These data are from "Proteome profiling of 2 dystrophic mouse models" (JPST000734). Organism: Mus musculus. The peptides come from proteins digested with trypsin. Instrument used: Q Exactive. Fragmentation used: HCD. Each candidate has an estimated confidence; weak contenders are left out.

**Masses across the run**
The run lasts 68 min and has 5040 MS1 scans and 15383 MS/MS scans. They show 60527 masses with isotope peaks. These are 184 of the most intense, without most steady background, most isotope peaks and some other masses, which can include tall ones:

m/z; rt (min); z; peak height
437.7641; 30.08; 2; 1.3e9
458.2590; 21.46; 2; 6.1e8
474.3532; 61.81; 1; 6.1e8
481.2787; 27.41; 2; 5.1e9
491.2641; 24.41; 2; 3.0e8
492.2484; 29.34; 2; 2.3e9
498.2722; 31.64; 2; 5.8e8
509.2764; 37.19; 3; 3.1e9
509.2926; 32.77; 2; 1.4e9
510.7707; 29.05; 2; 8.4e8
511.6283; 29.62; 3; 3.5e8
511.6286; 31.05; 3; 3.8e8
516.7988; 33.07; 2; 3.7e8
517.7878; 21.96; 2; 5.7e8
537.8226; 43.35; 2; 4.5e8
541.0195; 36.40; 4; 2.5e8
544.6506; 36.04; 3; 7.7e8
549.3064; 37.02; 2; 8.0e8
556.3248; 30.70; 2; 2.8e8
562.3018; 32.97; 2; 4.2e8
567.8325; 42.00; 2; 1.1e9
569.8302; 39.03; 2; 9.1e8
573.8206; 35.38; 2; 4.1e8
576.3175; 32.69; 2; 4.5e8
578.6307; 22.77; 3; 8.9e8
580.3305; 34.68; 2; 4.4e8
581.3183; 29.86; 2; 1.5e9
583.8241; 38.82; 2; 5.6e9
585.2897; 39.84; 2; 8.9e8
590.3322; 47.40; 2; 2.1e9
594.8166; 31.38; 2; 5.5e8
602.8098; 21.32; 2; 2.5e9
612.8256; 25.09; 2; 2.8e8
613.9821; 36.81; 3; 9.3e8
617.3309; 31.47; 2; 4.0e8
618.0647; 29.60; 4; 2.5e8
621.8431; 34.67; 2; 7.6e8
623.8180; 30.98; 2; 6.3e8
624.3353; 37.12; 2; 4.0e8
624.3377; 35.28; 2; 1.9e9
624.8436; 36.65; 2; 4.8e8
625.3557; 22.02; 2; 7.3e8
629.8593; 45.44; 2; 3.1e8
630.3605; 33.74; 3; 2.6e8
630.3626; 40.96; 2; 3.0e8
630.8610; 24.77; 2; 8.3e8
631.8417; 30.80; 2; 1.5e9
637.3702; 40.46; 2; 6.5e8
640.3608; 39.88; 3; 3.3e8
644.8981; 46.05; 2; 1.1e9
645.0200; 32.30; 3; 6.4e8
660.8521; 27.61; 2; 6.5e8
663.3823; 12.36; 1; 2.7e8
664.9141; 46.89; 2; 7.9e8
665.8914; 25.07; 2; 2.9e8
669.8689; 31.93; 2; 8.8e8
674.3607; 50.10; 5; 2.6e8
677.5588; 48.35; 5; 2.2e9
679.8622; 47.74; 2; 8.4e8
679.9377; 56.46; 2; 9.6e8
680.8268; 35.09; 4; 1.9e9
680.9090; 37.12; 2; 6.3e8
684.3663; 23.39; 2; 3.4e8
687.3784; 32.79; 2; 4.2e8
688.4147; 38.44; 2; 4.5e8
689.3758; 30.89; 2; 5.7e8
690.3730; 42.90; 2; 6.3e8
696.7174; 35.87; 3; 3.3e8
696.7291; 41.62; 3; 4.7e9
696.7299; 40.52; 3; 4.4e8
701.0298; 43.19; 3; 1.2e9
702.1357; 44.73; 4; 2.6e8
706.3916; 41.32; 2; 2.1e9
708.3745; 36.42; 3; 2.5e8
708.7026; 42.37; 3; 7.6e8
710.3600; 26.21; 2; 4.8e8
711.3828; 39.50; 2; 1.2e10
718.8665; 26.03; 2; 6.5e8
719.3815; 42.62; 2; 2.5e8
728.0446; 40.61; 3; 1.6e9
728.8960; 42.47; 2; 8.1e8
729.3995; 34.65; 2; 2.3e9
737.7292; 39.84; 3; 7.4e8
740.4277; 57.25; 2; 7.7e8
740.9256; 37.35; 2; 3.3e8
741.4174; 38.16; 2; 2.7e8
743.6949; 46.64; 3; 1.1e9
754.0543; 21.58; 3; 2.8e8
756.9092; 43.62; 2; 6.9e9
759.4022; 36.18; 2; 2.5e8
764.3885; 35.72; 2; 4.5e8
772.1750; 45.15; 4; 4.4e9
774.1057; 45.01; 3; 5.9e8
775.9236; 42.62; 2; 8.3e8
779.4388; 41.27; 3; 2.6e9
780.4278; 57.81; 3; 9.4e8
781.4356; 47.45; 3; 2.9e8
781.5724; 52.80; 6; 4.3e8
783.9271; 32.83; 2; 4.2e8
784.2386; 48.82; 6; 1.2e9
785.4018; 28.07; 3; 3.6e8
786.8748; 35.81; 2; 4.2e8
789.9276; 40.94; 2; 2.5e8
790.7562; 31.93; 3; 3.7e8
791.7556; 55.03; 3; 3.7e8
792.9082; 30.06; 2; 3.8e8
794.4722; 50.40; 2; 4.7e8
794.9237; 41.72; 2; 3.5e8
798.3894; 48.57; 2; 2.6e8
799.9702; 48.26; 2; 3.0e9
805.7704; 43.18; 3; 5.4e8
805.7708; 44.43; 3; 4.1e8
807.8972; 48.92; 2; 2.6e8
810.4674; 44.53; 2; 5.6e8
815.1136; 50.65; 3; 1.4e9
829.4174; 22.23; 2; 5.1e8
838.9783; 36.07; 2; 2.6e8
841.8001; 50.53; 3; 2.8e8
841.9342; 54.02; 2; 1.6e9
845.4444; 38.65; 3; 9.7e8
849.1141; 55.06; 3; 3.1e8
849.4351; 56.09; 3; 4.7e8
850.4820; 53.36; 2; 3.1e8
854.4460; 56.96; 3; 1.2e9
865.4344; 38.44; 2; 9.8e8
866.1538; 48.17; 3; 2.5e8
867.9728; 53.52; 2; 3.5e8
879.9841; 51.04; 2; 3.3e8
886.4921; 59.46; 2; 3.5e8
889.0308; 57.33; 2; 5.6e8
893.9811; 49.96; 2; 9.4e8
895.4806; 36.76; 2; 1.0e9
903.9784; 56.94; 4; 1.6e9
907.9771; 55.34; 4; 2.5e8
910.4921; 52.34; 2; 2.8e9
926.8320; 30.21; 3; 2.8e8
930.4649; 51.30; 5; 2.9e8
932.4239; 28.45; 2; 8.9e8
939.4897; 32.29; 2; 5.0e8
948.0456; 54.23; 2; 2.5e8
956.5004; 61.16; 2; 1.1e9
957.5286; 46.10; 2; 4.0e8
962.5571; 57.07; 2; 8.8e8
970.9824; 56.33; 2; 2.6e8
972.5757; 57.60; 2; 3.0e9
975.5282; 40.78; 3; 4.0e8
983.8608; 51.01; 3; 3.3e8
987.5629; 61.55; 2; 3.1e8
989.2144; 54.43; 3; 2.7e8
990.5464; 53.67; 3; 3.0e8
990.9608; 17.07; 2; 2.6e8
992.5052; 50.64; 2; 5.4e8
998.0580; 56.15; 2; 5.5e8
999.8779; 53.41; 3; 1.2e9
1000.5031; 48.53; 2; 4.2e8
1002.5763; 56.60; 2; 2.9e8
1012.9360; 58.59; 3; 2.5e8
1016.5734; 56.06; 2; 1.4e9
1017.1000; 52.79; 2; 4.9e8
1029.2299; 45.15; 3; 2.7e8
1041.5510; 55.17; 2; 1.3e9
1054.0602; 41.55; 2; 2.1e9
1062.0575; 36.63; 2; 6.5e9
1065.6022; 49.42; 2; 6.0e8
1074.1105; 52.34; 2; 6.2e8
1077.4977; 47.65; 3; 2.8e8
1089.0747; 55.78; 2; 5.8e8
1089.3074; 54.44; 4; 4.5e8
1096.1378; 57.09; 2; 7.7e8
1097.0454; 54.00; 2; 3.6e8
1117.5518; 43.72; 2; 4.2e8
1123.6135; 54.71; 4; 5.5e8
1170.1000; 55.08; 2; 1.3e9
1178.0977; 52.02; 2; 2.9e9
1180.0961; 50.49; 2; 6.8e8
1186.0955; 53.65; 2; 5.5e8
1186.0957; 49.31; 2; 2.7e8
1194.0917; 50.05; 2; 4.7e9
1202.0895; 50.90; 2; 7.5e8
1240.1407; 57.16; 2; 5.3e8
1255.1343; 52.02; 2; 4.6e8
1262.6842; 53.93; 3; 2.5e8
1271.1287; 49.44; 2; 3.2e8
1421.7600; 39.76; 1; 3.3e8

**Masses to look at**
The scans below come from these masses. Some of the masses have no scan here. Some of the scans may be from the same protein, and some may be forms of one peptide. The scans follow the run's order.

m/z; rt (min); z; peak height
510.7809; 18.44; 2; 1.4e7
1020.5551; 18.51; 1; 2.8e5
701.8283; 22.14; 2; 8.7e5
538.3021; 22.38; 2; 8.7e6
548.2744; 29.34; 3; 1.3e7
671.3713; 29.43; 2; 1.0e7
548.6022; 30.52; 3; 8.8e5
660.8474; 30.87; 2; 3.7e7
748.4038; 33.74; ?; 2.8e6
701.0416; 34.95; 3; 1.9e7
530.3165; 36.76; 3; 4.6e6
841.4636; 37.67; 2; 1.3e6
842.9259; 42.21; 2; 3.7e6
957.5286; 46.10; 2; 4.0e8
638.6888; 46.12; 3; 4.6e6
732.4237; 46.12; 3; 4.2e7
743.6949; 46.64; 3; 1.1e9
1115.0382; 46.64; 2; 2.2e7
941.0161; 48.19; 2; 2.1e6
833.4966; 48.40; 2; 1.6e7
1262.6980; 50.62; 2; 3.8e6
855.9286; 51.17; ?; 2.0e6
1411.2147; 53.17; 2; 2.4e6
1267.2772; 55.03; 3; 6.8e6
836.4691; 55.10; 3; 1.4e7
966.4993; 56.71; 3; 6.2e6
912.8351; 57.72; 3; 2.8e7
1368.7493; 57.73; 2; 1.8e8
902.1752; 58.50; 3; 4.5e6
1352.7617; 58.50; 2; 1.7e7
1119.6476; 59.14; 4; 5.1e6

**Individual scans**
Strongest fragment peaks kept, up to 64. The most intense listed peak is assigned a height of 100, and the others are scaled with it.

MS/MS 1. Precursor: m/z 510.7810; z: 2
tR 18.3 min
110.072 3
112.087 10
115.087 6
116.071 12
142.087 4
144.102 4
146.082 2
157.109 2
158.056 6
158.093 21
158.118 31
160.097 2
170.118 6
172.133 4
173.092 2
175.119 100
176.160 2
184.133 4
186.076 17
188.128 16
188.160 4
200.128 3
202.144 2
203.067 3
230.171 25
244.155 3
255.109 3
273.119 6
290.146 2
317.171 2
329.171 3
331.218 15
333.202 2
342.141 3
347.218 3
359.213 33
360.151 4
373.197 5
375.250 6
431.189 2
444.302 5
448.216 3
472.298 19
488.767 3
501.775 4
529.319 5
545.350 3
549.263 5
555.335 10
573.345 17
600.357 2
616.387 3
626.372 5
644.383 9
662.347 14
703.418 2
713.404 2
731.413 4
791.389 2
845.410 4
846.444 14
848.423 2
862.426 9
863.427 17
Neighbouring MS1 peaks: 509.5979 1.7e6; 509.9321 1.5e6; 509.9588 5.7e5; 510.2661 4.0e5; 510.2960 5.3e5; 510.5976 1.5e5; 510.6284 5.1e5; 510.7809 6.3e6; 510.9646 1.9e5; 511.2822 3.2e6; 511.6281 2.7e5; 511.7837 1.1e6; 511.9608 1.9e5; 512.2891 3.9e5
Ions assigned: [(175.119, "y1"), (359.213, "b1"), (230.171, "cleaved tag"), (158.093, "y1-17"), (472.298, "b2"), (573.345, "b3"), (331.218, "a1"), (662.347, "y6"), (846.444, "b6"), (555.335, "b3-18"), (112.087, "immonium R-17"), (644.383, "b4"), (273.119, "y2-17"), (626.372, "b4-18"), (444.302, "a2"), (549.263, "y5"), (501.775, "prec-18^2"), (360.151, "y3-17"), (731.413, "b5"), (203.067, "internal SD"), (616.387, "a4"), (448.216, "y4"), (545.350, "a3"), (713.404, "b5-18"), (157.109, "y1-18"), (173.092, "internal TA"), (703.418, "a5"), (431.189, "y4-17"), (290.146, "y2")]
Best candidate: [TMT6plex]-ELTASDR
Certainty: near certain
From: Titin (Ttn, A2ASS6)

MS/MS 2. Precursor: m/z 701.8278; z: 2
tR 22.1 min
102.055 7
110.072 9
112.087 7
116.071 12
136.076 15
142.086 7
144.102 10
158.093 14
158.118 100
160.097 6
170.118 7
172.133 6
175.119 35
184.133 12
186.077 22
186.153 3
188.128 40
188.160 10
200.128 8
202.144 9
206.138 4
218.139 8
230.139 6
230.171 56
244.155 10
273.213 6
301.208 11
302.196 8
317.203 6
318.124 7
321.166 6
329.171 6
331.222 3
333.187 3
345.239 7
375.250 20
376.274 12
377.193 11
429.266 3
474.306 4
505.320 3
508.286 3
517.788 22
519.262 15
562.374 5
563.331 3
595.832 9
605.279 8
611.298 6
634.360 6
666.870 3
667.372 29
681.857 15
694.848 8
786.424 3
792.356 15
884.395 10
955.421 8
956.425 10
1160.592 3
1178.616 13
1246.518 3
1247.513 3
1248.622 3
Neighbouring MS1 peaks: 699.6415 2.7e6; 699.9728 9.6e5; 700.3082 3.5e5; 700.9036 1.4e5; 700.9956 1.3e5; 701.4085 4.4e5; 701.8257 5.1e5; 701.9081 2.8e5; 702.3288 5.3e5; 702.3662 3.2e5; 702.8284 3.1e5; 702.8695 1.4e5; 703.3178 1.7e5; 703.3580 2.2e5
Ions assigned: [(230.171, "cleaved tag"), (175.119, "y1"), (136.076, "immonium Y"), (519.262, "b3"), (792.356, "b6"), (158.093, "y1-17"), (884.395, "y7"), (955.421, "b7"), (318.124, "y2-17"), (102.055, "immonium E"), (112.087, "immonium R-17"), (611.298, "y4"), (317.203, "b1")]
Best candidate: [TMT6plex]-SSDSGEYIC[Carbamidomethyl]R
Certainty: near certain
From: Titin (Ttn, A2ASS6)

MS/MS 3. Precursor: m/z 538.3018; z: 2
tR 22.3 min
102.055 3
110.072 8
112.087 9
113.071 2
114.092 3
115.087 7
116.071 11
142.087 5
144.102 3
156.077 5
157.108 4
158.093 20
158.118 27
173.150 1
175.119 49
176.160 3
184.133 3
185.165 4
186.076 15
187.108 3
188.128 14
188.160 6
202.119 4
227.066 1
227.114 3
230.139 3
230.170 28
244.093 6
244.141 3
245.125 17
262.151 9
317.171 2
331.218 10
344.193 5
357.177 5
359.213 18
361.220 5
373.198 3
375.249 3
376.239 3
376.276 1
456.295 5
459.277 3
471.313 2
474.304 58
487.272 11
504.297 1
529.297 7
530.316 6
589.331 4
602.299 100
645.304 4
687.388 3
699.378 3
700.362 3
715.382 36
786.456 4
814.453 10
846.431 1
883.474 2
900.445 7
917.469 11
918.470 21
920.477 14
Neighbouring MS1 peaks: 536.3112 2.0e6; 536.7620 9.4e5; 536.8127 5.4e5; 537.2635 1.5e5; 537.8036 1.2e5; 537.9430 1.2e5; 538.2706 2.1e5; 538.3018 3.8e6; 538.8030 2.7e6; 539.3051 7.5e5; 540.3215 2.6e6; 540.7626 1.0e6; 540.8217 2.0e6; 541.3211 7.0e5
Ions assigned: [(602.299, "b3"), (474.304, "y4"), (175.119, "y1"), (715.382, "b4"), (230.170, "cleaved tag"), (158.093, "y1-17"), (359.213, "b1"), (245.125, "y2-17"), (487.272, "b2"), (331.218, "a1"), (814.453, "b5"), (112.087, "immonium R-17"), (262.151, "y2"), (529.297, "prec-18^2"), (244.093, "internal QD"), (344.193, "y3-17"), (456.295, "y4-18"), (357.177, "internal QDL"), (361.220, "y3"), (589.331, "y5"), (786.456, "a5"), (157.108, "y1-18"), (700.362, "y6-17"), (687.388, "a4"), (459.277, "a2"), (102.055, "immonium E"), (187.108, "internal VS"), (244.141, "y2-18"), (699.378, "y6-18"), (883.474, "b6-18")]
Best candidate: [TMT6plex]-EQDLVSR
Certainty: near certain
From: Titin (Ttn, A2ASS6)

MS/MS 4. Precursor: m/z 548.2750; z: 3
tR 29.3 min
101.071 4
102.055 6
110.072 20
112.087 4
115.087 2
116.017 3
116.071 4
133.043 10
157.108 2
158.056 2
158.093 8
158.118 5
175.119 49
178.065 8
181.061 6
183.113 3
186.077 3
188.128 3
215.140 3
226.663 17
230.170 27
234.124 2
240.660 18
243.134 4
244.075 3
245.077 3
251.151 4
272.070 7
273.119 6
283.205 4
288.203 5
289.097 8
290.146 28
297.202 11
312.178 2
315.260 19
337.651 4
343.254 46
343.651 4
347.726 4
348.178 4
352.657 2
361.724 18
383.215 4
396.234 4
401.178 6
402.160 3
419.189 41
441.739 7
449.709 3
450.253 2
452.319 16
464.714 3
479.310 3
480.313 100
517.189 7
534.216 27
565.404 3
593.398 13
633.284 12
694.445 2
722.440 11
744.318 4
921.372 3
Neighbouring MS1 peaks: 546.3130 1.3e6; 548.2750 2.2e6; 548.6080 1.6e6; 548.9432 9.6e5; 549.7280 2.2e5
Ions assigned: [(480.313, "b2"), (175.119, "y1"), (343.254, "b1"), (419.189, "y3"), (290.146, "y2"), (230.170, "cleaved tag"), (534.216, "y4"), (110.072, "immonium H"), (315.260, "a1"), (361.724, "b4^2"), (240.660, "b2^2"), (452.319, "a2"), (593.398, "b3"), (633.284, "y5"), (722.440, "b4"), (297.202, "b3^2"), (133.043, "immonium C(cam)"), (158.093, "y1-17"), (289.097, "internal C[Carbamidomethyl]Q"), (517.189, "y4-17"), (441.739, "b5^2"), (401.178, "y3-18"), (273.119, "y2-17"), (102.055, "immonium E"), (101.071, "immonium Q"), (744.318, "y6-17"), (112.087, "immonium R-17"), (251.151, "internal HL"), (243.134, "internal LE"), (245.077, "internal DE"), (921.372, "y7"), (565.404, "a3"), (402.160, "y3-17"), (215.140, "internal LE-28"), (157.108, "y1-18"), (694.445, "a4")]
Best candidate: [TMT6plex]-IHLEC[Carbamidomethyl]QVDEDR
Certainty: near certain
From: Titin (Ttn, A2ASS6)

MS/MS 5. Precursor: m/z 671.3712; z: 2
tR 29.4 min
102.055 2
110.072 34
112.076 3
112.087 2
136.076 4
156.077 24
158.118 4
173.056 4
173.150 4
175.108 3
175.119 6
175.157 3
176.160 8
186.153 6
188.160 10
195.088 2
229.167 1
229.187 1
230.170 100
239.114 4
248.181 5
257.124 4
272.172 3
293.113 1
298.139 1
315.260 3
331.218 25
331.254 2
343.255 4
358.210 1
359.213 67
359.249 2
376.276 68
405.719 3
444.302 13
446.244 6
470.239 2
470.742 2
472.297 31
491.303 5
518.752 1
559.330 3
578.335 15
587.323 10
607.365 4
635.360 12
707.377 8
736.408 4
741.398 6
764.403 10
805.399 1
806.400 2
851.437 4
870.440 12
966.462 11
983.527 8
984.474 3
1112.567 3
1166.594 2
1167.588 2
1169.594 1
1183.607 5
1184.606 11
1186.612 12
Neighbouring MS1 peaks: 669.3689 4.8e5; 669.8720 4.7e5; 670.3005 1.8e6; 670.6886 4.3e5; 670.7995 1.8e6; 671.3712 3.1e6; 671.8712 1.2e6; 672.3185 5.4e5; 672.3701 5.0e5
Ions assigned: [(230.170, "cleaved tag"), (376.276, "y1"), (359.213, "b1"), (472.297, "b2"), (331.218, "a1"), (578.335, "y3"), (444.302, "a2"), (635.360, "b3"), (870.440, "y5"), (966.462, "b6"), (764.403, "b4"), (707.377, "y4"), (983.527, "y6"), (491.303, "y2"), (851.437, "b5"), (607.365, "a3"), (136.076, "immonium Y"), (736.408, "a4"), (102.055, "immonium E"), (359.249, "y1-17"), (293.113, "internal YE")]
Best candidate: [TMT6plex]-EIYESDK[TMT6plex]
Certainty: near certain
From: Titin (Ttn, A2ASS6)

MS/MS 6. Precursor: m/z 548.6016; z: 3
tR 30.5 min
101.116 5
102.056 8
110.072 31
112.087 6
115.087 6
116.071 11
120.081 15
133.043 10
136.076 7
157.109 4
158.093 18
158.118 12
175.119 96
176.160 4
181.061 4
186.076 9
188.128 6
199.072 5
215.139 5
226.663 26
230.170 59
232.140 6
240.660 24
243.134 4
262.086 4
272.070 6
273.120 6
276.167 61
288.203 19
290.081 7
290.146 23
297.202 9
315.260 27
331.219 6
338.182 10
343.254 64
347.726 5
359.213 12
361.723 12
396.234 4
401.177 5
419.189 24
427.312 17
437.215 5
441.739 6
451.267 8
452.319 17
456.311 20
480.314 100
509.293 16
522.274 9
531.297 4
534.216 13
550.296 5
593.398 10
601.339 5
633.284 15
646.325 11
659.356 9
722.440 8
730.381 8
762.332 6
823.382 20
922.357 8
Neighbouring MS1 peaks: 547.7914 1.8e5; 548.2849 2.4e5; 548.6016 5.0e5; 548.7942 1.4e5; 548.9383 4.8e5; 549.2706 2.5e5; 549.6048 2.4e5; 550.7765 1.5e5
Relative to scan 4, this peptide measures about 0.98 Da heavier. Recurring here: scan 4's b4, b4^2, b5^2, y1, y2, y3, y4 and y5. Shifted by that mass: that scan's y7 to 922.357.
Ions assigned: [(480.314, "b2"), (175.119, "y1"), (343.254, "b1"), (230.170, "cleaved tag"), (110.072, "immonium H"), (315.260, "a1"), (240.660, "b2^2"), (419.189, "y3"), (290.146, "y2"), (158.093, "y1-17"), (452.319, "a2"), (633.284, "y5"), (534.216, "y4"), (361.723, "b4^2"), (133.043, "immonium C(cam)"), (593.398, "b3"), (297.202, "b3^2"), (722.440, "b4"), (922.357, "y7"), (102.056, "immonium E"), (290.081, "internal EC[Carbamidomethyl]"), (272.070, "internal EC[Carbamidomethyl]-18"), (273.120, "y2-17"), (112.087, "immonium R-17"), (441.739, "b5^2"), (762.332, "y6"), (401.177, "y3-18"), (215.139, "internal LE-28"), (262.086, "internal EC[Carbamidomethyl]-28"), (157.109, "y1-18"), (243.134, "internal LE")]
Best candidate: [TMT6plex]-IHLEC[Carbamidomethyl]Q[Deamidated]VDEDR
Certainty: near certain
From: Titin (Ttn, A2ASS6)

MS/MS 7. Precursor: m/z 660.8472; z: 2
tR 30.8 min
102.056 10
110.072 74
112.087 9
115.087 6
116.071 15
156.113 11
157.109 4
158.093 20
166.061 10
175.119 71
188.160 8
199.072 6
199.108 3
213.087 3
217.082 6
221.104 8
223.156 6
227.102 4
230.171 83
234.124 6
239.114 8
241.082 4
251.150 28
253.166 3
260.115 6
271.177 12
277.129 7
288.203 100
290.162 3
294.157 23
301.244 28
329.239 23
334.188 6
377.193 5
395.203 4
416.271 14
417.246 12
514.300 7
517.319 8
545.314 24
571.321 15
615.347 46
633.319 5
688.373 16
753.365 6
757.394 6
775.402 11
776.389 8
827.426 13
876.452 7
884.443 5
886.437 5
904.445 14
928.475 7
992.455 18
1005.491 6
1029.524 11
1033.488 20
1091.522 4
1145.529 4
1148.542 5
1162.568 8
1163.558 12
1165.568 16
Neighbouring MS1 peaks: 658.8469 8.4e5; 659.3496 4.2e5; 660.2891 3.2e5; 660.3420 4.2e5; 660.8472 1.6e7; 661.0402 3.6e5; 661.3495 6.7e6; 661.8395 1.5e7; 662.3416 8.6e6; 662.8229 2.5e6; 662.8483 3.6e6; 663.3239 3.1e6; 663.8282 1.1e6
Ions assigned: [(288.203, "y2"), (230.171, "cleaved tag"), (175.119, "y1"), (301.244, "a1"), (545.314, "b3"), (329.239, "b1"), (1033.488, "b7"), (158.093, "y1-17"), (992.455, "y8"), (688.373, "b4"), (904.445, "b6"), (416.271, "b2"), (271.177, "y2-17"), (417.246, "y3"), (775.402, "b5"), (102.056, "immonium E"), (112.087, "immonium R-17"), (517.319, "a3"), (876.452, "a6"), (199.072, "internal SE-18"), (217.082, "internal SE"), (757.394, "b5-18"), (1005.491, "a7"), (886.437, "b6-18"), (633.319, "y5"), (157.109, "y1-18")]
Best candidate: [TMT6plex]-VSEE[Methyl]SEELR
Certainty: very likely
From: Titin (Ttn, A2ASS6)

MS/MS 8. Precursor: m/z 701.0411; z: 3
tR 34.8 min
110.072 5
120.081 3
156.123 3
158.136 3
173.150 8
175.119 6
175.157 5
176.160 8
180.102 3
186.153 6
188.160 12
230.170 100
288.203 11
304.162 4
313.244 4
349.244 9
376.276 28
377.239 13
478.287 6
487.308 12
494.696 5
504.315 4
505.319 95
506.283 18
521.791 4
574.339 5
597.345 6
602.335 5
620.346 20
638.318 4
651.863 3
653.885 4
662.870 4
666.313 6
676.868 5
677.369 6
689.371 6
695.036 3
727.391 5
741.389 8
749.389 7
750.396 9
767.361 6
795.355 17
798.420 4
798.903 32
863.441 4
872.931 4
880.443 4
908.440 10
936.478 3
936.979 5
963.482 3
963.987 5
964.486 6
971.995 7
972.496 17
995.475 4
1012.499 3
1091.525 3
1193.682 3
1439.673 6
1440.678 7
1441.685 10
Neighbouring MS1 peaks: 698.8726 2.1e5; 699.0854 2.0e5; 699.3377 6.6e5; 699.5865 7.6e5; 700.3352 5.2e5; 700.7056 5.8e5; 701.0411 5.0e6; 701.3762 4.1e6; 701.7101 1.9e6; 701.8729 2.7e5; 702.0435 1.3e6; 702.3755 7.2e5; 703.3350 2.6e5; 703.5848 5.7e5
Ions assigned: [(230.170, "cleaved tag"), (505.319, "y2"), (798.903, "b9^2"), (376.276, "y1"), (620.346, "y3"), (506.283, "b2"), (795.355, "b4"), (377.239, "b1"), (487.308, "y2-18"), (908.440, "b5"), (349.244, "a1"), (741.389, "b8^2"), (749.389, "y4"), (478.287, "a2"), (666.313, "b3"), (597.345, "y6^2"), (767.361, "a4"), (689.371, "internal SK[TMT6plex]EN[Deamidated]"), (677.369, "b7^2 isotope"), (676.868, "b7^2"), (602.335, "y3-18"), (574.339, "internal SK[TMT6plex]E"), (880.443, "a5"), (798.420, "y9^2"), (638.318, "a3"), (995.475, "b6"), (653.885, "y7^2"), (1193.682, "y6"), (120.081, "immonium F"), (695.036, "prec-18^3")]
Best candidate: [TMT6plex]-FEC[Carbamidomethyl]EISK[TMT6plex]EN[Deamidated]EK[TMT6plex]
Certainty: near certain
From: Titin (Ttn, A2ASS6)

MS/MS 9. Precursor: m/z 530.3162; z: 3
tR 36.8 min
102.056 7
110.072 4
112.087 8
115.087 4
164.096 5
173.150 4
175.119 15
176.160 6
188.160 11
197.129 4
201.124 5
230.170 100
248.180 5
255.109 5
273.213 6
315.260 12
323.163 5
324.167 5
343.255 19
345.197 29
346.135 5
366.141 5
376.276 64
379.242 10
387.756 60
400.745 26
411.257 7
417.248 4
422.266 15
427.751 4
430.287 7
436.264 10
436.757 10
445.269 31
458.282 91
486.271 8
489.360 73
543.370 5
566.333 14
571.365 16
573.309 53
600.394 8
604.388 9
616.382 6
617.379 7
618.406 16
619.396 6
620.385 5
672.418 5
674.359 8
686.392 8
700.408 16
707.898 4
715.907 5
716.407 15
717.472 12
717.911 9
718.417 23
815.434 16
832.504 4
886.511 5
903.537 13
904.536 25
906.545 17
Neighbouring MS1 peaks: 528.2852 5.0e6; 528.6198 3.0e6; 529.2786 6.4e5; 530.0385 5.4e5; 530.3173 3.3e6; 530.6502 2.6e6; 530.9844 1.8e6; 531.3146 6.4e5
Ions assigned: [(230.170, "cleaved tag"), (458.282, "b2"), (489.360, "y2"), (376.276, "y1"), (387.756, "y4^2"), (445.269, "y5^2"), (343.255, "b1"), (618.406, "y3"), (571.365, "b3"), (700.408, "b4"), (815.434, "b5"), (566.333, "y7^2"), (315.260, "a1"), (379.242, "y4-17^2"), (436.264, "y5-18^2"), (436.757, "y5-17^2"), (112.087, "immonium R-17"), (486.271, "b6^2"), (600.394, "y3-18"), (102.056, "immonium E"), (430.287, "a2"), (672.418, "a4"), (543.370, "a3")]
Best candidate: [TMT6plex]-LDIEDREIK[TMT6plex]
Certainty: near certain
From: Titin (Ttn, A2ASS6)

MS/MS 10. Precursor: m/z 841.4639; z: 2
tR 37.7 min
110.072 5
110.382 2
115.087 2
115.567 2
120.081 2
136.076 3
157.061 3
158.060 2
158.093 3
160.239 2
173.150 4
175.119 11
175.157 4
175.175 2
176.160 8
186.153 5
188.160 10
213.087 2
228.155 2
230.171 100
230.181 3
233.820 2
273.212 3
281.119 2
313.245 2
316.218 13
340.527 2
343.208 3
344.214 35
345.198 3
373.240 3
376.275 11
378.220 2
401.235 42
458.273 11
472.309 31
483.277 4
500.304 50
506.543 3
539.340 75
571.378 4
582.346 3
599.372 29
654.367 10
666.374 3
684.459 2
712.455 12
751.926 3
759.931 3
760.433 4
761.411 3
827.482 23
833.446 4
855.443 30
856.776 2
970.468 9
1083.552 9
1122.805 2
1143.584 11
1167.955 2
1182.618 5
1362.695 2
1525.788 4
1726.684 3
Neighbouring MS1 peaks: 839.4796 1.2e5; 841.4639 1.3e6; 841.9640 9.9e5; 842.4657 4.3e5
Ions assigned: [(230.171, "cleaved tag"), (539.340, "y2"), (500.304, "b3"), (401.235, "b2"), (344.214, "b1"), (472.309, "a3"), (855.443, "y5"), (599.372, "b4"), (827.482, "b6"), (316.218, "a1"), (712.455, "b5"), (1143.584, "b9"), (654.367, "y3"), (970.468, "y6"), (1083.552, "y7"), (1182.618, "y8"), (483.277, "b3-17"), (571.378, "a4"), (373.240, "a2"), (136.076, "immonium Y"), (582.346, "b4-17"), (684.459, "a5")]
Best candidate: [TMT6plex]-NGVVLDSNDK[TMT6plex]Y
Certainty: near certain
From: Titin (Ttn, A2ASS6)

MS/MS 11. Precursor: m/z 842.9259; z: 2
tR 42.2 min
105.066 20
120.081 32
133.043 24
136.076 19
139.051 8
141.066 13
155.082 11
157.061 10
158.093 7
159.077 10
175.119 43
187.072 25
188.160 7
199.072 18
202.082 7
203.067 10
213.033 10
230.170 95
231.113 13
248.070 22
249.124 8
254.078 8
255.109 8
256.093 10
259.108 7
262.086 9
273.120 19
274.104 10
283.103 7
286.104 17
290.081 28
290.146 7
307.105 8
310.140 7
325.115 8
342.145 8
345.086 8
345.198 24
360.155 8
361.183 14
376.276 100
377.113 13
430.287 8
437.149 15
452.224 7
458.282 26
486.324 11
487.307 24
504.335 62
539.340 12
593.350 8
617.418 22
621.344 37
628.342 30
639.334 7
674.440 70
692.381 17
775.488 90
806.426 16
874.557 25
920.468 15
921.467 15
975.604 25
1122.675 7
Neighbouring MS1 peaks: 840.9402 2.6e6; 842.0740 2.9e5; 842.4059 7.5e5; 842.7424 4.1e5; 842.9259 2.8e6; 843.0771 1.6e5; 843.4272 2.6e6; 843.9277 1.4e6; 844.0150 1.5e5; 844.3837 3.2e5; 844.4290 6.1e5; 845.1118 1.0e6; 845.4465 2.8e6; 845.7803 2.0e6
Ions assigned: [(376.276, "y1"), (230.170, "cleaved tag"), (775.488, "y5"), (674.440, "y4"), (504.335, "y2"), (120.081, "immonium F"), (874.557, "y6"), (975.604, "y7"), (187.072, "b2"), (487.307, "y2-17"), (133.043, "immonium C(cam)"), (617.418, "y3"), (437.149, "internal C[Carbamidomethyl]EF"), (377.113, "internal SC[Carbamidomethyl]E"), (486.324, "y2-18"), (159.077, "a2"), (256.093, "b3-18"), (274.104, "b3"), (1122.675, "y8")]
Best candidate: ADSC[Carbamidomethyl]EFTVTGLQK[TMT6plex]
Certainty: near certain
From: Titin (Ttn, A2ASS6)

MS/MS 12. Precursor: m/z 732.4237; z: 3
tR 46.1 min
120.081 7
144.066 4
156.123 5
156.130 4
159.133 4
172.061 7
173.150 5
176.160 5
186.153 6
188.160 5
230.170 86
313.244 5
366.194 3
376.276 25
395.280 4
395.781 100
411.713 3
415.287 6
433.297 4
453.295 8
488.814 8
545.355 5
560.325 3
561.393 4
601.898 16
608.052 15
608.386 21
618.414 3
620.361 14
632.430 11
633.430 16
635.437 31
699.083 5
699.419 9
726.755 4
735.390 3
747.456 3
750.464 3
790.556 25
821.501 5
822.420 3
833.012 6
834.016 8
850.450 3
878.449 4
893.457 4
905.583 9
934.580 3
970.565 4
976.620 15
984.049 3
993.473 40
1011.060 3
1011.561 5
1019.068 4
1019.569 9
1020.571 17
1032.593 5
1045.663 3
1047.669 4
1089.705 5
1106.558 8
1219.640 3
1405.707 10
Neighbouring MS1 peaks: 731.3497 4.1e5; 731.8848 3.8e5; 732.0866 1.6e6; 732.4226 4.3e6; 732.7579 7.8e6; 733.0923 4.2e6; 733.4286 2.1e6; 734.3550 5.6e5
Ions assigned: [(395.781, "y3^2"), (230.170, "cleaved tag"), (993.473, "b6"), (376.276, "y1"), (790.556, "y3"), (601.898, "y7^2"), (976.620, "y5"), (1405.707, "b10"), (905.583, "y4"), (1106.558, "b7"), (488.814, "y5^2"), (453.295, "y4^2"), (120.081, "immonium F"), (415.287, "internal GK[TMT6plex]"), (1089.705, "y6"), (545.355, "y6^2"), (878.449, "b5"), (1219.640, "b8"), (850.450, "a5"), (366.194, "b4^2")]
Best candidate: [TMT6plex]-ASDK[Succinyl]FDIIADGK[TMT6plex]K[TMT6plex]
Certainty: very likely
From: Titin (Ttn, A2ASS6)

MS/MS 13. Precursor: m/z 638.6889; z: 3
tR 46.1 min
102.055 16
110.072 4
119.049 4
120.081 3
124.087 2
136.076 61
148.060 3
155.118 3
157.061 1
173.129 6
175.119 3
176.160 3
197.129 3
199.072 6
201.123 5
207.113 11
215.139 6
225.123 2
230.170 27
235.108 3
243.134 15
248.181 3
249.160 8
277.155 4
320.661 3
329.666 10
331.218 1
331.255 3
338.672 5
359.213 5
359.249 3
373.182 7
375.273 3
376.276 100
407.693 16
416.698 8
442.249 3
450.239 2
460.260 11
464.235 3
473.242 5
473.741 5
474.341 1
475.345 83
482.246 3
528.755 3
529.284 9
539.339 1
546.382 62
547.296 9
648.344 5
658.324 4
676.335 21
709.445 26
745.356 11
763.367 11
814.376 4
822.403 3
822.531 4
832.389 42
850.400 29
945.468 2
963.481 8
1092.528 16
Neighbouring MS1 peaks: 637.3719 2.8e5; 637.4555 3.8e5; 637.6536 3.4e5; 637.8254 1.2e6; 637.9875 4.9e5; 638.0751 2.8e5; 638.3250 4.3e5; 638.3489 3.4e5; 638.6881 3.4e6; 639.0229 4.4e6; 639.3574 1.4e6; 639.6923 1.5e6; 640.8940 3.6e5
Ions assigned: [(376.276, "y1"), (475.345, "y2"), (546.382, "y3"), (136.076, "immonium Y"), (832.389, "b6-18"), (850.400, "b6"), (230.170, "cleaved tag"), (709.445, "y4"), (676.335, "b4"), (102.055, "immonium E"), (1092.528, "b8"), (243.134, "internal LE"), (207.113, "internal YA-28"), (460.260, "b2"), (763.367, "b5"), (745.356, "b5-18"), (547.296, "b3"), (529.284, "b3-18"), (249.160, "internal LY-28"), (963.481, "b7"), (173.129, "internal SL-28"), (215.139, "internal LE-28"), (201.123, "internal SL"), (359.213, "b1"), (648.344, "a4"), (277.155, "internal LY"), (822.531, "y5"), (658.324, "b4-18"), (235.108, "internal YA"), (822.403, "a6"), (442.249, "b2-18"), (359.249, "y1-17"), (225.123, "internal LE-18"), (945.468, "b7-18"), (331.218, "a1")]
Best candidate: [TMT6plex]-ETSESSLELYAVK[TMT6plex]
Certainty: near certain
From: Titin (Ttn, A2ASS6)

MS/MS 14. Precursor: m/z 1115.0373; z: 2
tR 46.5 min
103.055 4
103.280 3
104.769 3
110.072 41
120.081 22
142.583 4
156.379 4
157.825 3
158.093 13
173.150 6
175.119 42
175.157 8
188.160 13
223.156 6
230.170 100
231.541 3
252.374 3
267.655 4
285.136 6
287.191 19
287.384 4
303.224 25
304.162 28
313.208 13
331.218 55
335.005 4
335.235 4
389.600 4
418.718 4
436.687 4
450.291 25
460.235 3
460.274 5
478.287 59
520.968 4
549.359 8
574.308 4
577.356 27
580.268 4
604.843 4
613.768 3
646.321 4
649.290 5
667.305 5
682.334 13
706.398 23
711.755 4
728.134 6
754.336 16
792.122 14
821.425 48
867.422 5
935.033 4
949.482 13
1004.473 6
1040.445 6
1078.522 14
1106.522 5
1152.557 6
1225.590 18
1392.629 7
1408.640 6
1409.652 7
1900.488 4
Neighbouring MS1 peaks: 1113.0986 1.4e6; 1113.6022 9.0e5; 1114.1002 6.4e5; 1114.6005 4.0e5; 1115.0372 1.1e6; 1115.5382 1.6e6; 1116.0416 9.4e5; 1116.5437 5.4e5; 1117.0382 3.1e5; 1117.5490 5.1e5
Ions assigned: [(230.170, "cleaved tag"), (478.287, "b2"), (331.218, "b1"), (821.425, "b5"), (175.119, "y1"), (110.072, "immonium H"), (304.162, "y2"), (577.356, "b3"), (303.224, "a1"), (450.291, "a2"), (706.398, "b4"), (120.081, "immonium F"), (1225.590, "b8"), (754.336, "y6"), (1078.522, "b7"), (158.093, "y1-17"), (949.482, "b6"), (549.359, "a3"), (1409.652, "y11 isotope"), (1004.473, "y8"), (285.136, "internal FH"), (1408.640, "y11"), (667.305, "y5"), (867.422, "y7"), (1106.522, "prec-17^2"), (460.274, "b2-18"), (649.290, "y5-18"), (580.268, "y4")]
Best candidate: [TMT6plex]-TFVEDQEFHISSFEER
Certainty: near certain
From: Titin (Ttn, A2ASS6)

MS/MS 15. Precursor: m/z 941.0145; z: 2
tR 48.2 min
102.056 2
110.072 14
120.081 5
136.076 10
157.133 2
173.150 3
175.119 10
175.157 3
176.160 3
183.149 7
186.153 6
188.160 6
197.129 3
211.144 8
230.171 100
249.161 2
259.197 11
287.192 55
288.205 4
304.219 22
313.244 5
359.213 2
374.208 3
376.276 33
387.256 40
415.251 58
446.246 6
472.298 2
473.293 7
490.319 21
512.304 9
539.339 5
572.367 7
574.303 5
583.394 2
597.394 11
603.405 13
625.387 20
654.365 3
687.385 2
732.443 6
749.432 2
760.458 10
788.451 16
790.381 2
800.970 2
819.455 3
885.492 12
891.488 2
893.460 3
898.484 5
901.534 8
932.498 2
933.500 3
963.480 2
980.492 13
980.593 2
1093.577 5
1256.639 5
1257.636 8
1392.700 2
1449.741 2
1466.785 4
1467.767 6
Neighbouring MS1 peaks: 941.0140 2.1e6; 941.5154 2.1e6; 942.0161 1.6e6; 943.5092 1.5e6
Ions assigned: nothing assigned
Best candidate: not identified

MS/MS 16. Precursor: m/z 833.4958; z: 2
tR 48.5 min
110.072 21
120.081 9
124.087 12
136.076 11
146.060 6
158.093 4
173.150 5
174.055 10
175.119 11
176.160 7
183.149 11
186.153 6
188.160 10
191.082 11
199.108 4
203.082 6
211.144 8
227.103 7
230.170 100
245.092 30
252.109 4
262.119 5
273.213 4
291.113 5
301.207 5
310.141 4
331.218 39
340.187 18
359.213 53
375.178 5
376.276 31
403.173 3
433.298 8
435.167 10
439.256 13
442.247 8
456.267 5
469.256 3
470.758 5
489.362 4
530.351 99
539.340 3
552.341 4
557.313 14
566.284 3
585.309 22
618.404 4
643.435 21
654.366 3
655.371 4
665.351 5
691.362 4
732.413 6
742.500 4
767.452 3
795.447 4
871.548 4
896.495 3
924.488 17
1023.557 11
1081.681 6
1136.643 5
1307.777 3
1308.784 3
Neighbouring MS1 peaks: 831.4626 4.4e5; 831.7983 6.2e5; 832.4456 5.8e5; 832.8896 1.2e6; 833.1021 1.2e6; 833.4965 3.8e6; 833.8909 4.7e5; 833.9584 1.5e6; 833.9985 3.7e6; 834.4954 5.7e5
Ions assigned: [(230.170, "cleaved tag"), (530.351, "y3"), (359.213, "b1"), (331.218, "a1"), (376.276, "y1"), (585.309, "b3"), (643.435, "y4"), (340.187, "internal EPL"), (924.488, "b6"), (557.313, "a3"), (439.256, "internal PLEV"), (1023.557, "b7"), (183.149, "internal PL-28"), (211.144, "internal PL"), (433.298, "y2"), (227.103, "internal PE"), (1081.681, "y8"), (665.351, "internal PEPLEV"), (456.267, "b2"), (1136.643, "b8"), (742.500, "y5"), (199.108, "internal PE-28"), (552.341, "internal PLEVL"), (795.447, "b5"), (871.548, "y6"), (566.284, "internal PEPLE"), (1308.784, "y10 isotope"), (1307.777, "y10"), (767.452, "a5"), (896.495, "a6")]
Best candidate: [TMT6plex]-EPEPLEVLPGK[TMT6plex]
Certainty: near certain
From: Titin (Ttn, A2ASS6)

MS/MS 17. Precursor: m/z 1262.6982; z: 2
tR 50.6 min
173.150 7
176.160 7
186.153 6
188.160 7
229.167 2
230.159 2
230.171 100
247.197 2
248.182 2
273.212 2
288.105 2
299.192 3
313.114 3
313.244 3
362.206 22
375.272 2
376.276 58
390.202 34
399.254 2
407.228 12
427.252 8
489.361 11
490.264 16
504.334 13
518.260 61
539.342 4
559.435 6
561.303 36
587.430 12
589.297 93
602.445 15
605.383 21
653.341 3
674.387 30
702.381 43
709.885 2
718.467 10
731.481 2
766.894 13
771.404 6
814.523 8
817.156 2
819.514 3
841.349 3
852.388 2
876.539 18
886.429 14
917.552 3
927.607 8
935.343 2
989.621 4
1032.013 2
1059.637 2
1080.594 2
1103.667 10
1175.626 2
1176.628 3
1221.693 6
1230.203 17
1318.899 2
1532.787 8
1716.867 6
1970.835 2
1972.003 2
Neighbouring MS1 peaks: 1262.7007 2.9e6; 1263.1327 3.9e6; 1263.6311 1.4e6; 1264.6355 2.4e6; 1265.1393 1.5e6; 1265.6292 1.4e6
Ions assigned: [(230.171, "cleaved tag"), (376.276, "y1"), (1230.203, "prec-64^2"), (602.445, "y3"), (766.894, "b10^2"), (587.430, "b1"), (489.361, "y2"), (927.607, "y6-64"), (1532.787, "b10"), (814.523, "y5-64"), (559.435, "a1"), (917.552, "b5"), (1176.628, "b7 isotope"), (731.481, "b3"), (1175.626, "b7")]
Best candidate: [TMT6plex]-K[TMT6plex]GSGEEEEIDIM[Oxidation]ELLK[TMT6plex] picked at isotope +1
Certainty: near certain
From: Titin (Ttn, A2ASS6)

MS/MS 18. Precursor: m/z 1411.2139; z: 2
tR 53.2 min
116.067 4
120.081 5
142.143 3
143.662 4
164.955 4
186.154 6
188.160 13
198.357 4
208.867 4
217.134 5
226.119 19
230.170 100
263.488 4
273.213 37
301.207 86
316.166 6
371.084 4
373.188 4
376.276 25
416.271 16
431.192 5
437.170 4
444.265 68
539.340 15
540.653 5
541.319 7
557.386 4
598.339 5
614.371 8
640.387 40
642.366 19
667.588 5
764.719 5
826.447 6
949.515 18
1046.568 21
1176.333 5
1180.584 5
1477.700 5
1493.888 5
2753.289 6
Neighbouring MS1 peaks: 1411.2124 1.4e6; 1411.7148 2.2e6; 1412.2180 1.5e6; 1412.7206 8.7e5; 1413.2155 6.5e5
Ions assigned: [(230.170, "cleaved tag"), (301.207, "b1"), (444.265, "b2"), (640.387, "y3"), (273.213, "a1"), (376.276, "y1"), (1046.568, "y7"), (226.119, "internal PQ"), (642.366, "b4"), (949.515, "y6"), (416.271, "a2"), (539.340, "y2"), (614.371, "a4"), (541.319, "b3"), (316.166, "internal PFA"), (826.447, "b6"), (120.081, "immonium F"), (1180.584, "y19-18^2"), (431.192, "internal PFAD"), (373.188, "internal PQF")]
Best candidate: [TMT6plex]-AE[Methyl]PTPSPQFPFADM[Oxidation]PPPDTYK[TMT6plex]
Certainty: likely
From: Titin (Ttn, A2ASS6), if the peptide is right

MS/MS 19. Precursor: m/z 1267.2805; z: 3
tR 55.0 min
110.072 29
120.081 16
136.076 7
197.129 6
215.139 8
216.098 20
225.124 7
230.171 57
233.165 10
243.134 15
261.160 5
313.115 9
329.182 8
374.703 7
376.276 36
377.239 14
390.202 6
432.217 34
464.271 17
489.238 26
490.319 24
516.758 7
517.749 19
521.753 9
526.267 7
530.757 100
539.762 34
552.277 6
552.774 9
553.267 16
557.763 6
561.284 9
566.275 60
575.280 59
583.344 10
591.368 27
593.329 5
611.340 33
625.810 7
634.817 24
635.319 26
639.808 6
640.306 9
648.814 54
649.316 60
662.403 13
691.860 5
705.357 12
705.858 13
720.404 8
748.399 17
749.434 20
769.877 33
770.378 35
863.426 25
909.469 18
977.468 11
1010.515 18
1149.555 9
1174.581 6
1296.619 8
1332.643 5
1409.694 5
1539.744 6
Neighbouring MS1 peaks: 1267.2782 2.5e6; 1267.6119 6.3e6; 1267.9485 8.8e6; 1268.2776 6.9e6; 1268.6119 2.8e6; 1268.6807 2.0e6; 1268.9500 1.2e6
Ions assigned: [(530.757, "b7-18^2"), (649.316, "b9^2 isotope"), (566.275, "b8-18^2"), (575.280, "b8^2"), (230.171, "cleaved tag"), (648.814, "b9^2"), (376.276, "y1"), (770.378, "b11^2 isotope"), (432.217, "b5^2"), (539.762, "b7^2"), (769.877, "b11^2"), (611.340, "b3"), (110.072, "immonium H"), (591.368, "y3"), (489.238, "b6^2"), (863.426, "b5"), (490.319, "y2"), (749.434, "y5"), (216.098, "internal NT"), (909.469, "y6"), (1010.515, "y7"), (748.399, "b4"), (464.271, "b2"), (120.081, "immonium F"), (243.134, "internal LE"), (377.239, "b1"), (662.403, "y4"), (705.858, "b10^2 isotope"), (705.357, "b10^2"), (977.468, "b6"), (583.344, "a3"), (233.165, "internal FL-28"), (640.306, "b9-17^2"), (1149.555, "b8"), (329.182, "internal ISQ"), (215.139, "internal LE-28"), (1296.619, "b9"), (720.404, "a4"), (225.124, "internal LE-18"), (374.703, "b4^2"), (136.076, "immonium Y"), (639.808, "b9-18^2"), (390.202, "internal FLE"), (261.160, "internal FL"), (593.329, "b3-18"), (1409.694, "b10")]
Best candidate: [TMT6plex]-FSFHDNTAFLEISQLEGTDSGTYTC[Carbamidomethyl]SATNK[TMT6plex]
Certainty: near certain
From: Titin (Ttn, A2ASS6)

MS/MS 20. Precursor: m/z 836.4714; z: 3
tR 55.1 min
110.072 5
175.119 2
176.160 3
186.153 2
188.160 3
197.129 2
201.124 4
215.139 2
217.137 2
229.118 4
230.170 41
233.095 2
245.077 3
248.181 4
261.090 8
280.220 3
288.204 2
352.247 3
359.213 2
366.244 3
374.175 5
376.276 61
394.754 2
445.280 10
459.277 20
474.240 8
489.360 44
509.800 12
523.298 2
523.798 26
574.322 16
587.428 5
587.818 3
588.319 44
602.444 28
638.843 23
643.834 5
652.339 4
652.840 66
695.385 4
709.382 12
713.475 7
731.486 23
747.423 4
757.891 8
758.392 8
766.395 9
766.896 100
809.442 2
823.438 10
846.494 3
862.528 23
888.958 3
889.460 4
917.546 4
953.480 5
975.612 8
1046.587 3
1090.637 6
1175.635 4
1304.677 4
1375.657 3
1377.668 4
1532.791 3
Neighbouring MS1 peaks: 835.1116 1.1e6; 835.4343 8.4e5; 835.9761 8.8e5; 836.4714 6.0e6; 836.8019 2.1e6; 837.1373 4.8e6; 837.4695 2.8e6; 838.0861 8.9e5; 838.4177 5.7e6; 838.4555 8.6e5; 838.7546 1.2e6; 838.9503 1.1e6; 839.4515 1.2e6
Ions assigned: [(766.896, "b10^2"), (652.840, "b8^2"), (376.276, "y1"), (588.319, "b7^2"), (489.360, "y2"), (230.170, "cleaved tag"), (602.444, "y3"), (523.798, "b6^2"), (731.486, "b3"), (862.528, "y5"), (459.277, "b5^2"), (709.382, "b9^2"), (823.438, "b11^2"), (758.392, "b10-18^2 isotope"), (975.612, "y6"), (757.891, "b10-18^2"), (261.090, "internal ME"), (713.475, "b3-18"), (1090.637, "y7"), (587.428, "b1"), (374.175, "internal IME"), (643.834, "b8-18^2"), (953.480, "b13^2"), (1304.677, "b8"), (889.460, "b12^2 isotope"), (201.124, "internal ID-28"), (917.546, "b5"), (229.118, "internal ID"), (1175.635, "b7"), (1046.587, "b6"), (1532.791, "b10"), (888.958, "b12^2"), (366.244, "b3^2"), (394.754, "b4^2"), (233.095, "internal ME-28")]
Best candidate: [TMT6plex]-K[TMT6plex]GSGEEEEIDIMELLK[TMT6plex]
Certainty: near certain
From: Titin (Ttn, A2ASS6)

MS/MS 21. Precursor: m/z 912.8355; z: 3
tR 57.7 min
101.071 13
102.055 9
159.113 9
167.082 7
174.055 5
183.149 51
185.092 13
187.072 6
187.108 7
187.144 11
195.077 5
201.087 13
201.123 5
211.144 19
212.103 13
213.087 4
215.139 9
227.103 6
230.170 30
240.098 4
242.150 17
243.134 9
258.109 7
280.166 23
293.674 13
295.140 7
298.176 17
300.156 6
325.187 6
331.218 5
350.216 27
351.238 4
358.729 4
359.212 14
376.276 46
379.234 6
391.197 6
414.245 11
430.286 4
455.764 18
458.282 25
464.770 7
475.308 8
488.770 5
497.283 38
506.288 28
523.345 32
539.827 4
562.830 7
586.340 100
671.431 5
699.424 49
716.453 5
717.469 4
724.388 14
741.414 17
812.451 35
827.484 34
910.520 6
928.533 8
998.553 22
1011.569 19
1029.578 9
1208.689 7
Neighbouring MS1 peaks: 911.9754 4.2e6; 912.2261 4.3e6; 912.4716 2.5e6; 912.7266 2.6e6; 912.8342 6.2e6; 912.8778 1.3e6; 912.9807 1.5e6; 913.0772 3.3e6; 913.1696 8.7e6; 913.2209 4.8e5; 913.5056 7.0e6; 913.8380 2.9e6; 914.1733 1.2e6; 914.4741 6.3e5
Ions assigned: [(586.340, "b3"), (183.149, "internal PI-28"), (699.424, "b4"), (376.276, "y1"), (812.451, "y4"), (827.484, "b5"), (523.345, "y2"), (230.170, "cleaved tag"), (458.282, "b2"), (280.166, "internal PIS-18"), (998.553, "y6"), (1011.569, "b7-18"), (211.144, "internal PI"), (298.176, "internal PIS"), (242.150, "internal QL"), (741.414, "y3"), (359.212, "b1"), (724.388, "y3-17"), (201.087, "internal AE"), (101.071, "immonium Q"), (187.144, "internal TI-28"), (243.134, "internal IE"), (102.055, "immonium E"), (1029.578, "b7"), (215.139, "internal TI"), (159.113, "internal SV-28"), (928.533, "b6"), (258.109, "internal EGA"), (1208.689, "y8"), (187.108, "internal SV"), (300.156, "internal IEG"), (910.520, "b6-18"), (187.072, "internal EG"), (227.103, "internal EP"), (671.431, "a4"), (201.123, "internal IS"), (331.218, "a1"), (430.286, "a2"), (240.098, "internal EGA-18")]
Best candidate: [TMT6plex]-EVQLQTTIEGAEPISVAW[Dioxidation]FK[TMT6plex]
Certainty: very likely
From: Titin (Ttn, A2ASS6)

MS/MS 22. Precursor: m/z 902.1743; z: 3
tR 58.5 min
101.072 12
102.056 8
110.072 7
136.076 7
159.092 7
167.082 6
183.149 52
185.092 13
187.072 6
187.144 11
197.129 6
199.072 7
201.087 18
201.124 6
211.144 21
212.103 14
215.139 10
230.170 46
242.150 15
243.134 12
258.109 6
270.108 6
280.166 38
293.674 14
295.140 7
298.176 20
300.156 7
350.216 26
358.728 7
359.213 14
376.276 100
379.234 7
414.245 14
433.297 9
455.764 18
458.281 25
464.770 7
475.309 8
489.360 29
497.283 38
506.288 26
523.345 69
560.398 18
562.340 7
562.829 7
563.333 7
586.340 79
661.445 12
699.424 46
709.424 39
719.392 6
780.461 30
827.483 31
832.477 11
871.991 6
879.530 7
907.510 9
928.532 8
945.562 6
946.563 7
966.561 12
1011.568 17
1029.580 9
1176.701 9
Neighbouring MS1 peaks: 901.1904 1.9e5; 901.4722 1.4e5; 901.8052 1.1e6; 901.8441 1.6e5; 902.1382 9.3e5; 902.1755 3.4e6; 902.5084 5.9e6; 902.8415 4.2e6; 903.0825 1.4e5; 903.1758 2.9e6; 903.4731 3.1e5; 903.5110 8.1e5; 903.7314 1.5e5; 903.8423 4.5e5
Compared with scan 21, the neutral mass is about 31.98 Da lighter. The peaks in common include that scan's b2, b3, b4, b5, b6, b7, y1 and y2. Moved by the same mass: that scan's y3 to 709.424, y4 to 780.461, y6 to 966.561, y8 to 1176.701.
Ions assigned: [(376.276, "y1"), (586.340, "b3"), (523.345, "y2"), (183.149, "internal PI-28"), (230.170, "cleaved tag"), (699.424, "b4"), (709.424, "y3"), (280.166, "internal PIS-18"), (827.483, "b5"), (780.461, "y4"), (458.281, "b2"), (211.144, "internal PI"), (298.176, "internal PIS"), (201.087, "internal AE"), (1011.568, "b7-18"), (242.150, "internal QL"), (359.213, "b1"), (966.561, "y6"), (101.072, "immonium Q"), (243.134, "internal IE"), (187.144, "internal TI-28"), (215.139, "internal TI"), (1176.701, "y8"), (1029.580, "b7"), (102.056, "immonium E"), (928.532, "b6"), (879.530, "y5"), (300.156, "internal IEG"), (159.092, "immonium W"), (258.109, "internal EGA"), (201.124, "internal IS"), (187.072, "internal EG"), (197.129, "internal TI-18")]
Best candidate: [TMT6plex]-EVQLQTTIEGAEPISVAWFK[TMT6plex]
Certainty: near certain
From: Titin (Ttn, A2ASS6)

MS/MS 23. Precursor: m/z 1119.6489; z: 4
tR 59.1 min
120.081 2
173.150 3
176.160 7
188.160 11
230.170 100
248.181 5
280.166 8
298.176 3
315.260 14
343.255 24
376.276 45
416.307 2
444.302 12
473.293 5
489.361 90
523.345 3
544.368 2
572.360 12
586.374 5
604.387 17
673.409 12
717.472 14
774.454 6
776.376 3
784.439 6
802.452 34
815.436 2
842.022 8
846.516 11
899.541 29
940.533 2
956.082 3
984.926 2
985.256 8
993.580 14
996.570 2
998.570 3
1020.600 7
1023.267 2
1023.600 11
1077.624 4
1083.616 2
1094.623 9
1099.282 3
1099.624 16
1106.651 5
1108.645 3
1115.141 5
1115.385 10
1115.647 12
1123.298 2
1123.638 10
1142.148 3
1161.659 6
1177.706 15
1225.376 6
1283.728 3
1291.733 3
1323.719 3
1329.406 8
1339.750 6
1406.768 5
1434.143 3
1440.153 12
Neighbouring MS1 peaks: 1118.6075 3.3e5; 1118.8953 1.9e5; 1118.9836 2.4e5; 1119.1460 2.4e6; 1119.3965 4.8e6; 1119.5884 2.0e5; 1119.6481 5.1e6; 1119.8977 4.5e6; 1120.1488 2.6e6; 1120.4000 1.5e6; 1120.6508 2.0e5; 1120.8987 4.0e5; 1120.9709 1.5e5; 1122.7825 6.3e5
Ions assigned: [(230.170, "cleaved tag"), (489.361, "y2"), (376.276, "y1"), (802.452, "b5"), (899.541, "b12^2"), (343.255, "b1"), (604.387, "y3"), (1099.624, "b8"), (1177.706, "y8"), (717.472, "y4"), (993.580, "y6"), (315.260, "a1"), (444.302, "b2"), (673.409, "b4"), (572.360, "b3"), (1023.600, "b21^3 isotope"), (846.516, "y5"), (1123.638, "b24^3 isotope"), (842.022, "b11^2"), (985.256, "b20^3 isotope"), (280.166, "internal PVT-18"), (1020.600, "b14^2"), (784.439, "b5-18"), (774.454, "a5"), (1406.768, "y10"), (586.374, "y3-18"), (473.293, "internal K[TMT6plex]D"), (1077.624, "b15^2"), (998.570, "b7"), (956.082, "b13^2"), (298.176, "internal PVT"), (120.081, "immonium F"), (416.307, "a2"), (1023.267, "b21^3"), (996.570, "y13^2"), (984.926, "b20^3"), (544.368, "a3"), (1123.298, "b24^3")]
Best candidate: [TMT6plex]-LTQTEPVTLIK[TMT6plex]DIENQTVLK[TMT6plex]DNDAIFEIDIK[TMT6plex] picked at isotope +2
Certainty: very likely
From: Titin (Ttn, A2ASS6)

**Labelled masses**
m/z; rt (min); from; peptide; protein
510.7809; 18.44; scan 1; [TMT6plex]-ELTASDR; Ttn
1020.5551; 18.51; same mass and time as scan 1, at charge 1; [TMT6plex]-ELTASDR; Ttn
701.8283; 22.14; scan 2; [TMT6plex]-SSDSGEYIC[Carbamidomethyl]R; Ttn
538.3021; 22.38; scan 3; [TMT6plex]-EQDLVSR; Ttn
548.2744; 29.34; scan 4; [TMT6plex]-IHLEC[Carbamidomethyl]QVDEDR; Ttn
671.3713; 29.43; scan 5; [TMT6plex]-EIYESDK[TMT6plex]; Ttn
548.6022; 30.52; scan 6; [TMT6plex]-IHLEC[Carbamidomethyl]Q[Deamidated]VDEDR; Ttn
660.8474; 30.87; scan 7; [TMT6plex]-VSEE[Methyl]SEELR; Ttn
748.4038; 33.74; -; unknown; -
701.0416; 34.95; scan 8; [TMT6plex]-FEC[Carbamidomethyl]EISK[TMT6plex]EN[Deamidated]EK[TMT6plex]; Ttn
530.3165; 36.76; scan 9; [TMT6plex]-LDIEDREIK[TMT6plex]; Ttn
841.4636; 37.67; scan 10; [TMT6plex]-NGVVLDSNDK[TMT6plex]Y; Ttn
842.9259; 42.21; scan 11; ADSC[Carbamidomethyl]EFTVTGLQK[TMT6plex]; Ttn
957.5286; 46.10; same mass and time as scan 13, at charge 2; [TMT6plex]-ETSESSLELYAVK[TMT6plex]; Ttn
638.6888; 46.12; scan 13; [TMT6plex]-ETSESSLELYAVK[TMT6plex]; Ttn
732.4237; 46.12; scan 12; [TMT6plex]-ASDK[Succinyl]FDIIADGK[TMT6plex]K[TMT6plex]; Ttn
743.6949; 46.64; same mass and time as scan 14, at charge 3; [TMT6plex]-TFVEDQEFHISSFEER; Ttn
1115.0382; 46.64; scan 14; [TMT6plex]-TFVEDQEFHISSFEER; Ttn
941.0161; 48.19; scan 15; unknown; -
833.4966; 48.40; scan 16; [TMT6plex]-EPEPLEVLPGK[TMT6plex]; Ttn
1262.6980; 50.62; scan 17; [TMT6plex]-K[TMT6plex]GSGEEEEIDIM[Oxidation]ELLK[TMT6plex] picked at isotope +1; Ttn
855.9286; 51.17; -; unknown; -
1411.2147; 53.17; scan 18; [TMT6plex]-AE[Methyl]PTPSPQFPFADM[Oxidation]PPPDTYK[TMT6plex] (uncertain); Ttn, if the peptide is right
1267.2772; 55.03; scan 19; [TMT6plex]-FSFHDNTAFLEISQLEGTDSGTYTC[Carbamidomethyl]SATNK[TMT6plex]; Ttn
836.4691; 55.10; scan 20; [TMT6plex]-K[TMT6plex]GSGEEEEIDIMELLK[TMT6plex]; Ttn
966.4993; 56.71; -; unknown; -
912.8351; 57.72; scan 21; [TMT6plex]-EVQLQTTIEGAEPISVAW[Dioxidation]FK[TMT6plex]; Ttn
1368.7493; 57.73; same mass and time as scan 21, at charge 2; [TMT6plex]-EVQLQTTIEGAEPISVAW[Dioxidation]FK[TMT6plex]; Ttn
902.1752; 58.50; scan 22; [TMT6plex]-EVQLQTTIEGAEPISVAWFK[TMT6plex]; Ttn
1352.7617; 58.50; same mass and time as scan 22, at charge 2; [TMT6plex]-EVQLQTTIEGAEPISVAWFK[TMT6plex]; Ttn
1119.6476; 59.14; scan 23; [TMT6plex]-LTQTEPVTLIK[TMT6plex]DIENQTVLK[TMT6plex]DNDAIFEIDIK[TMT6plex] picked at isotope +2; Ttn

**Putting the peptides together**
- Scans 1, 2, 3, 4, 5, 6, 7, 8, 9, 10, 11, 12, 13, 14, 16, 17, 19, 20, 21, 22 and 23: 18 peptides of Titin (Ttn, A2ASS6). These scans cover residues 623-629, 1240-1255, 1996-2004, 2749-2759, 4383-4389, 4549-4559, 5040-5046, 5145-5157, 5611-5640, 6786-6796, 8396-8415, 8913-8922, 9457-9472, 9538-9568, 13315-13327, 13889-13897, 14182-14192 and 14932-14944 of its 35213 residues. Scan 18 may belong here too.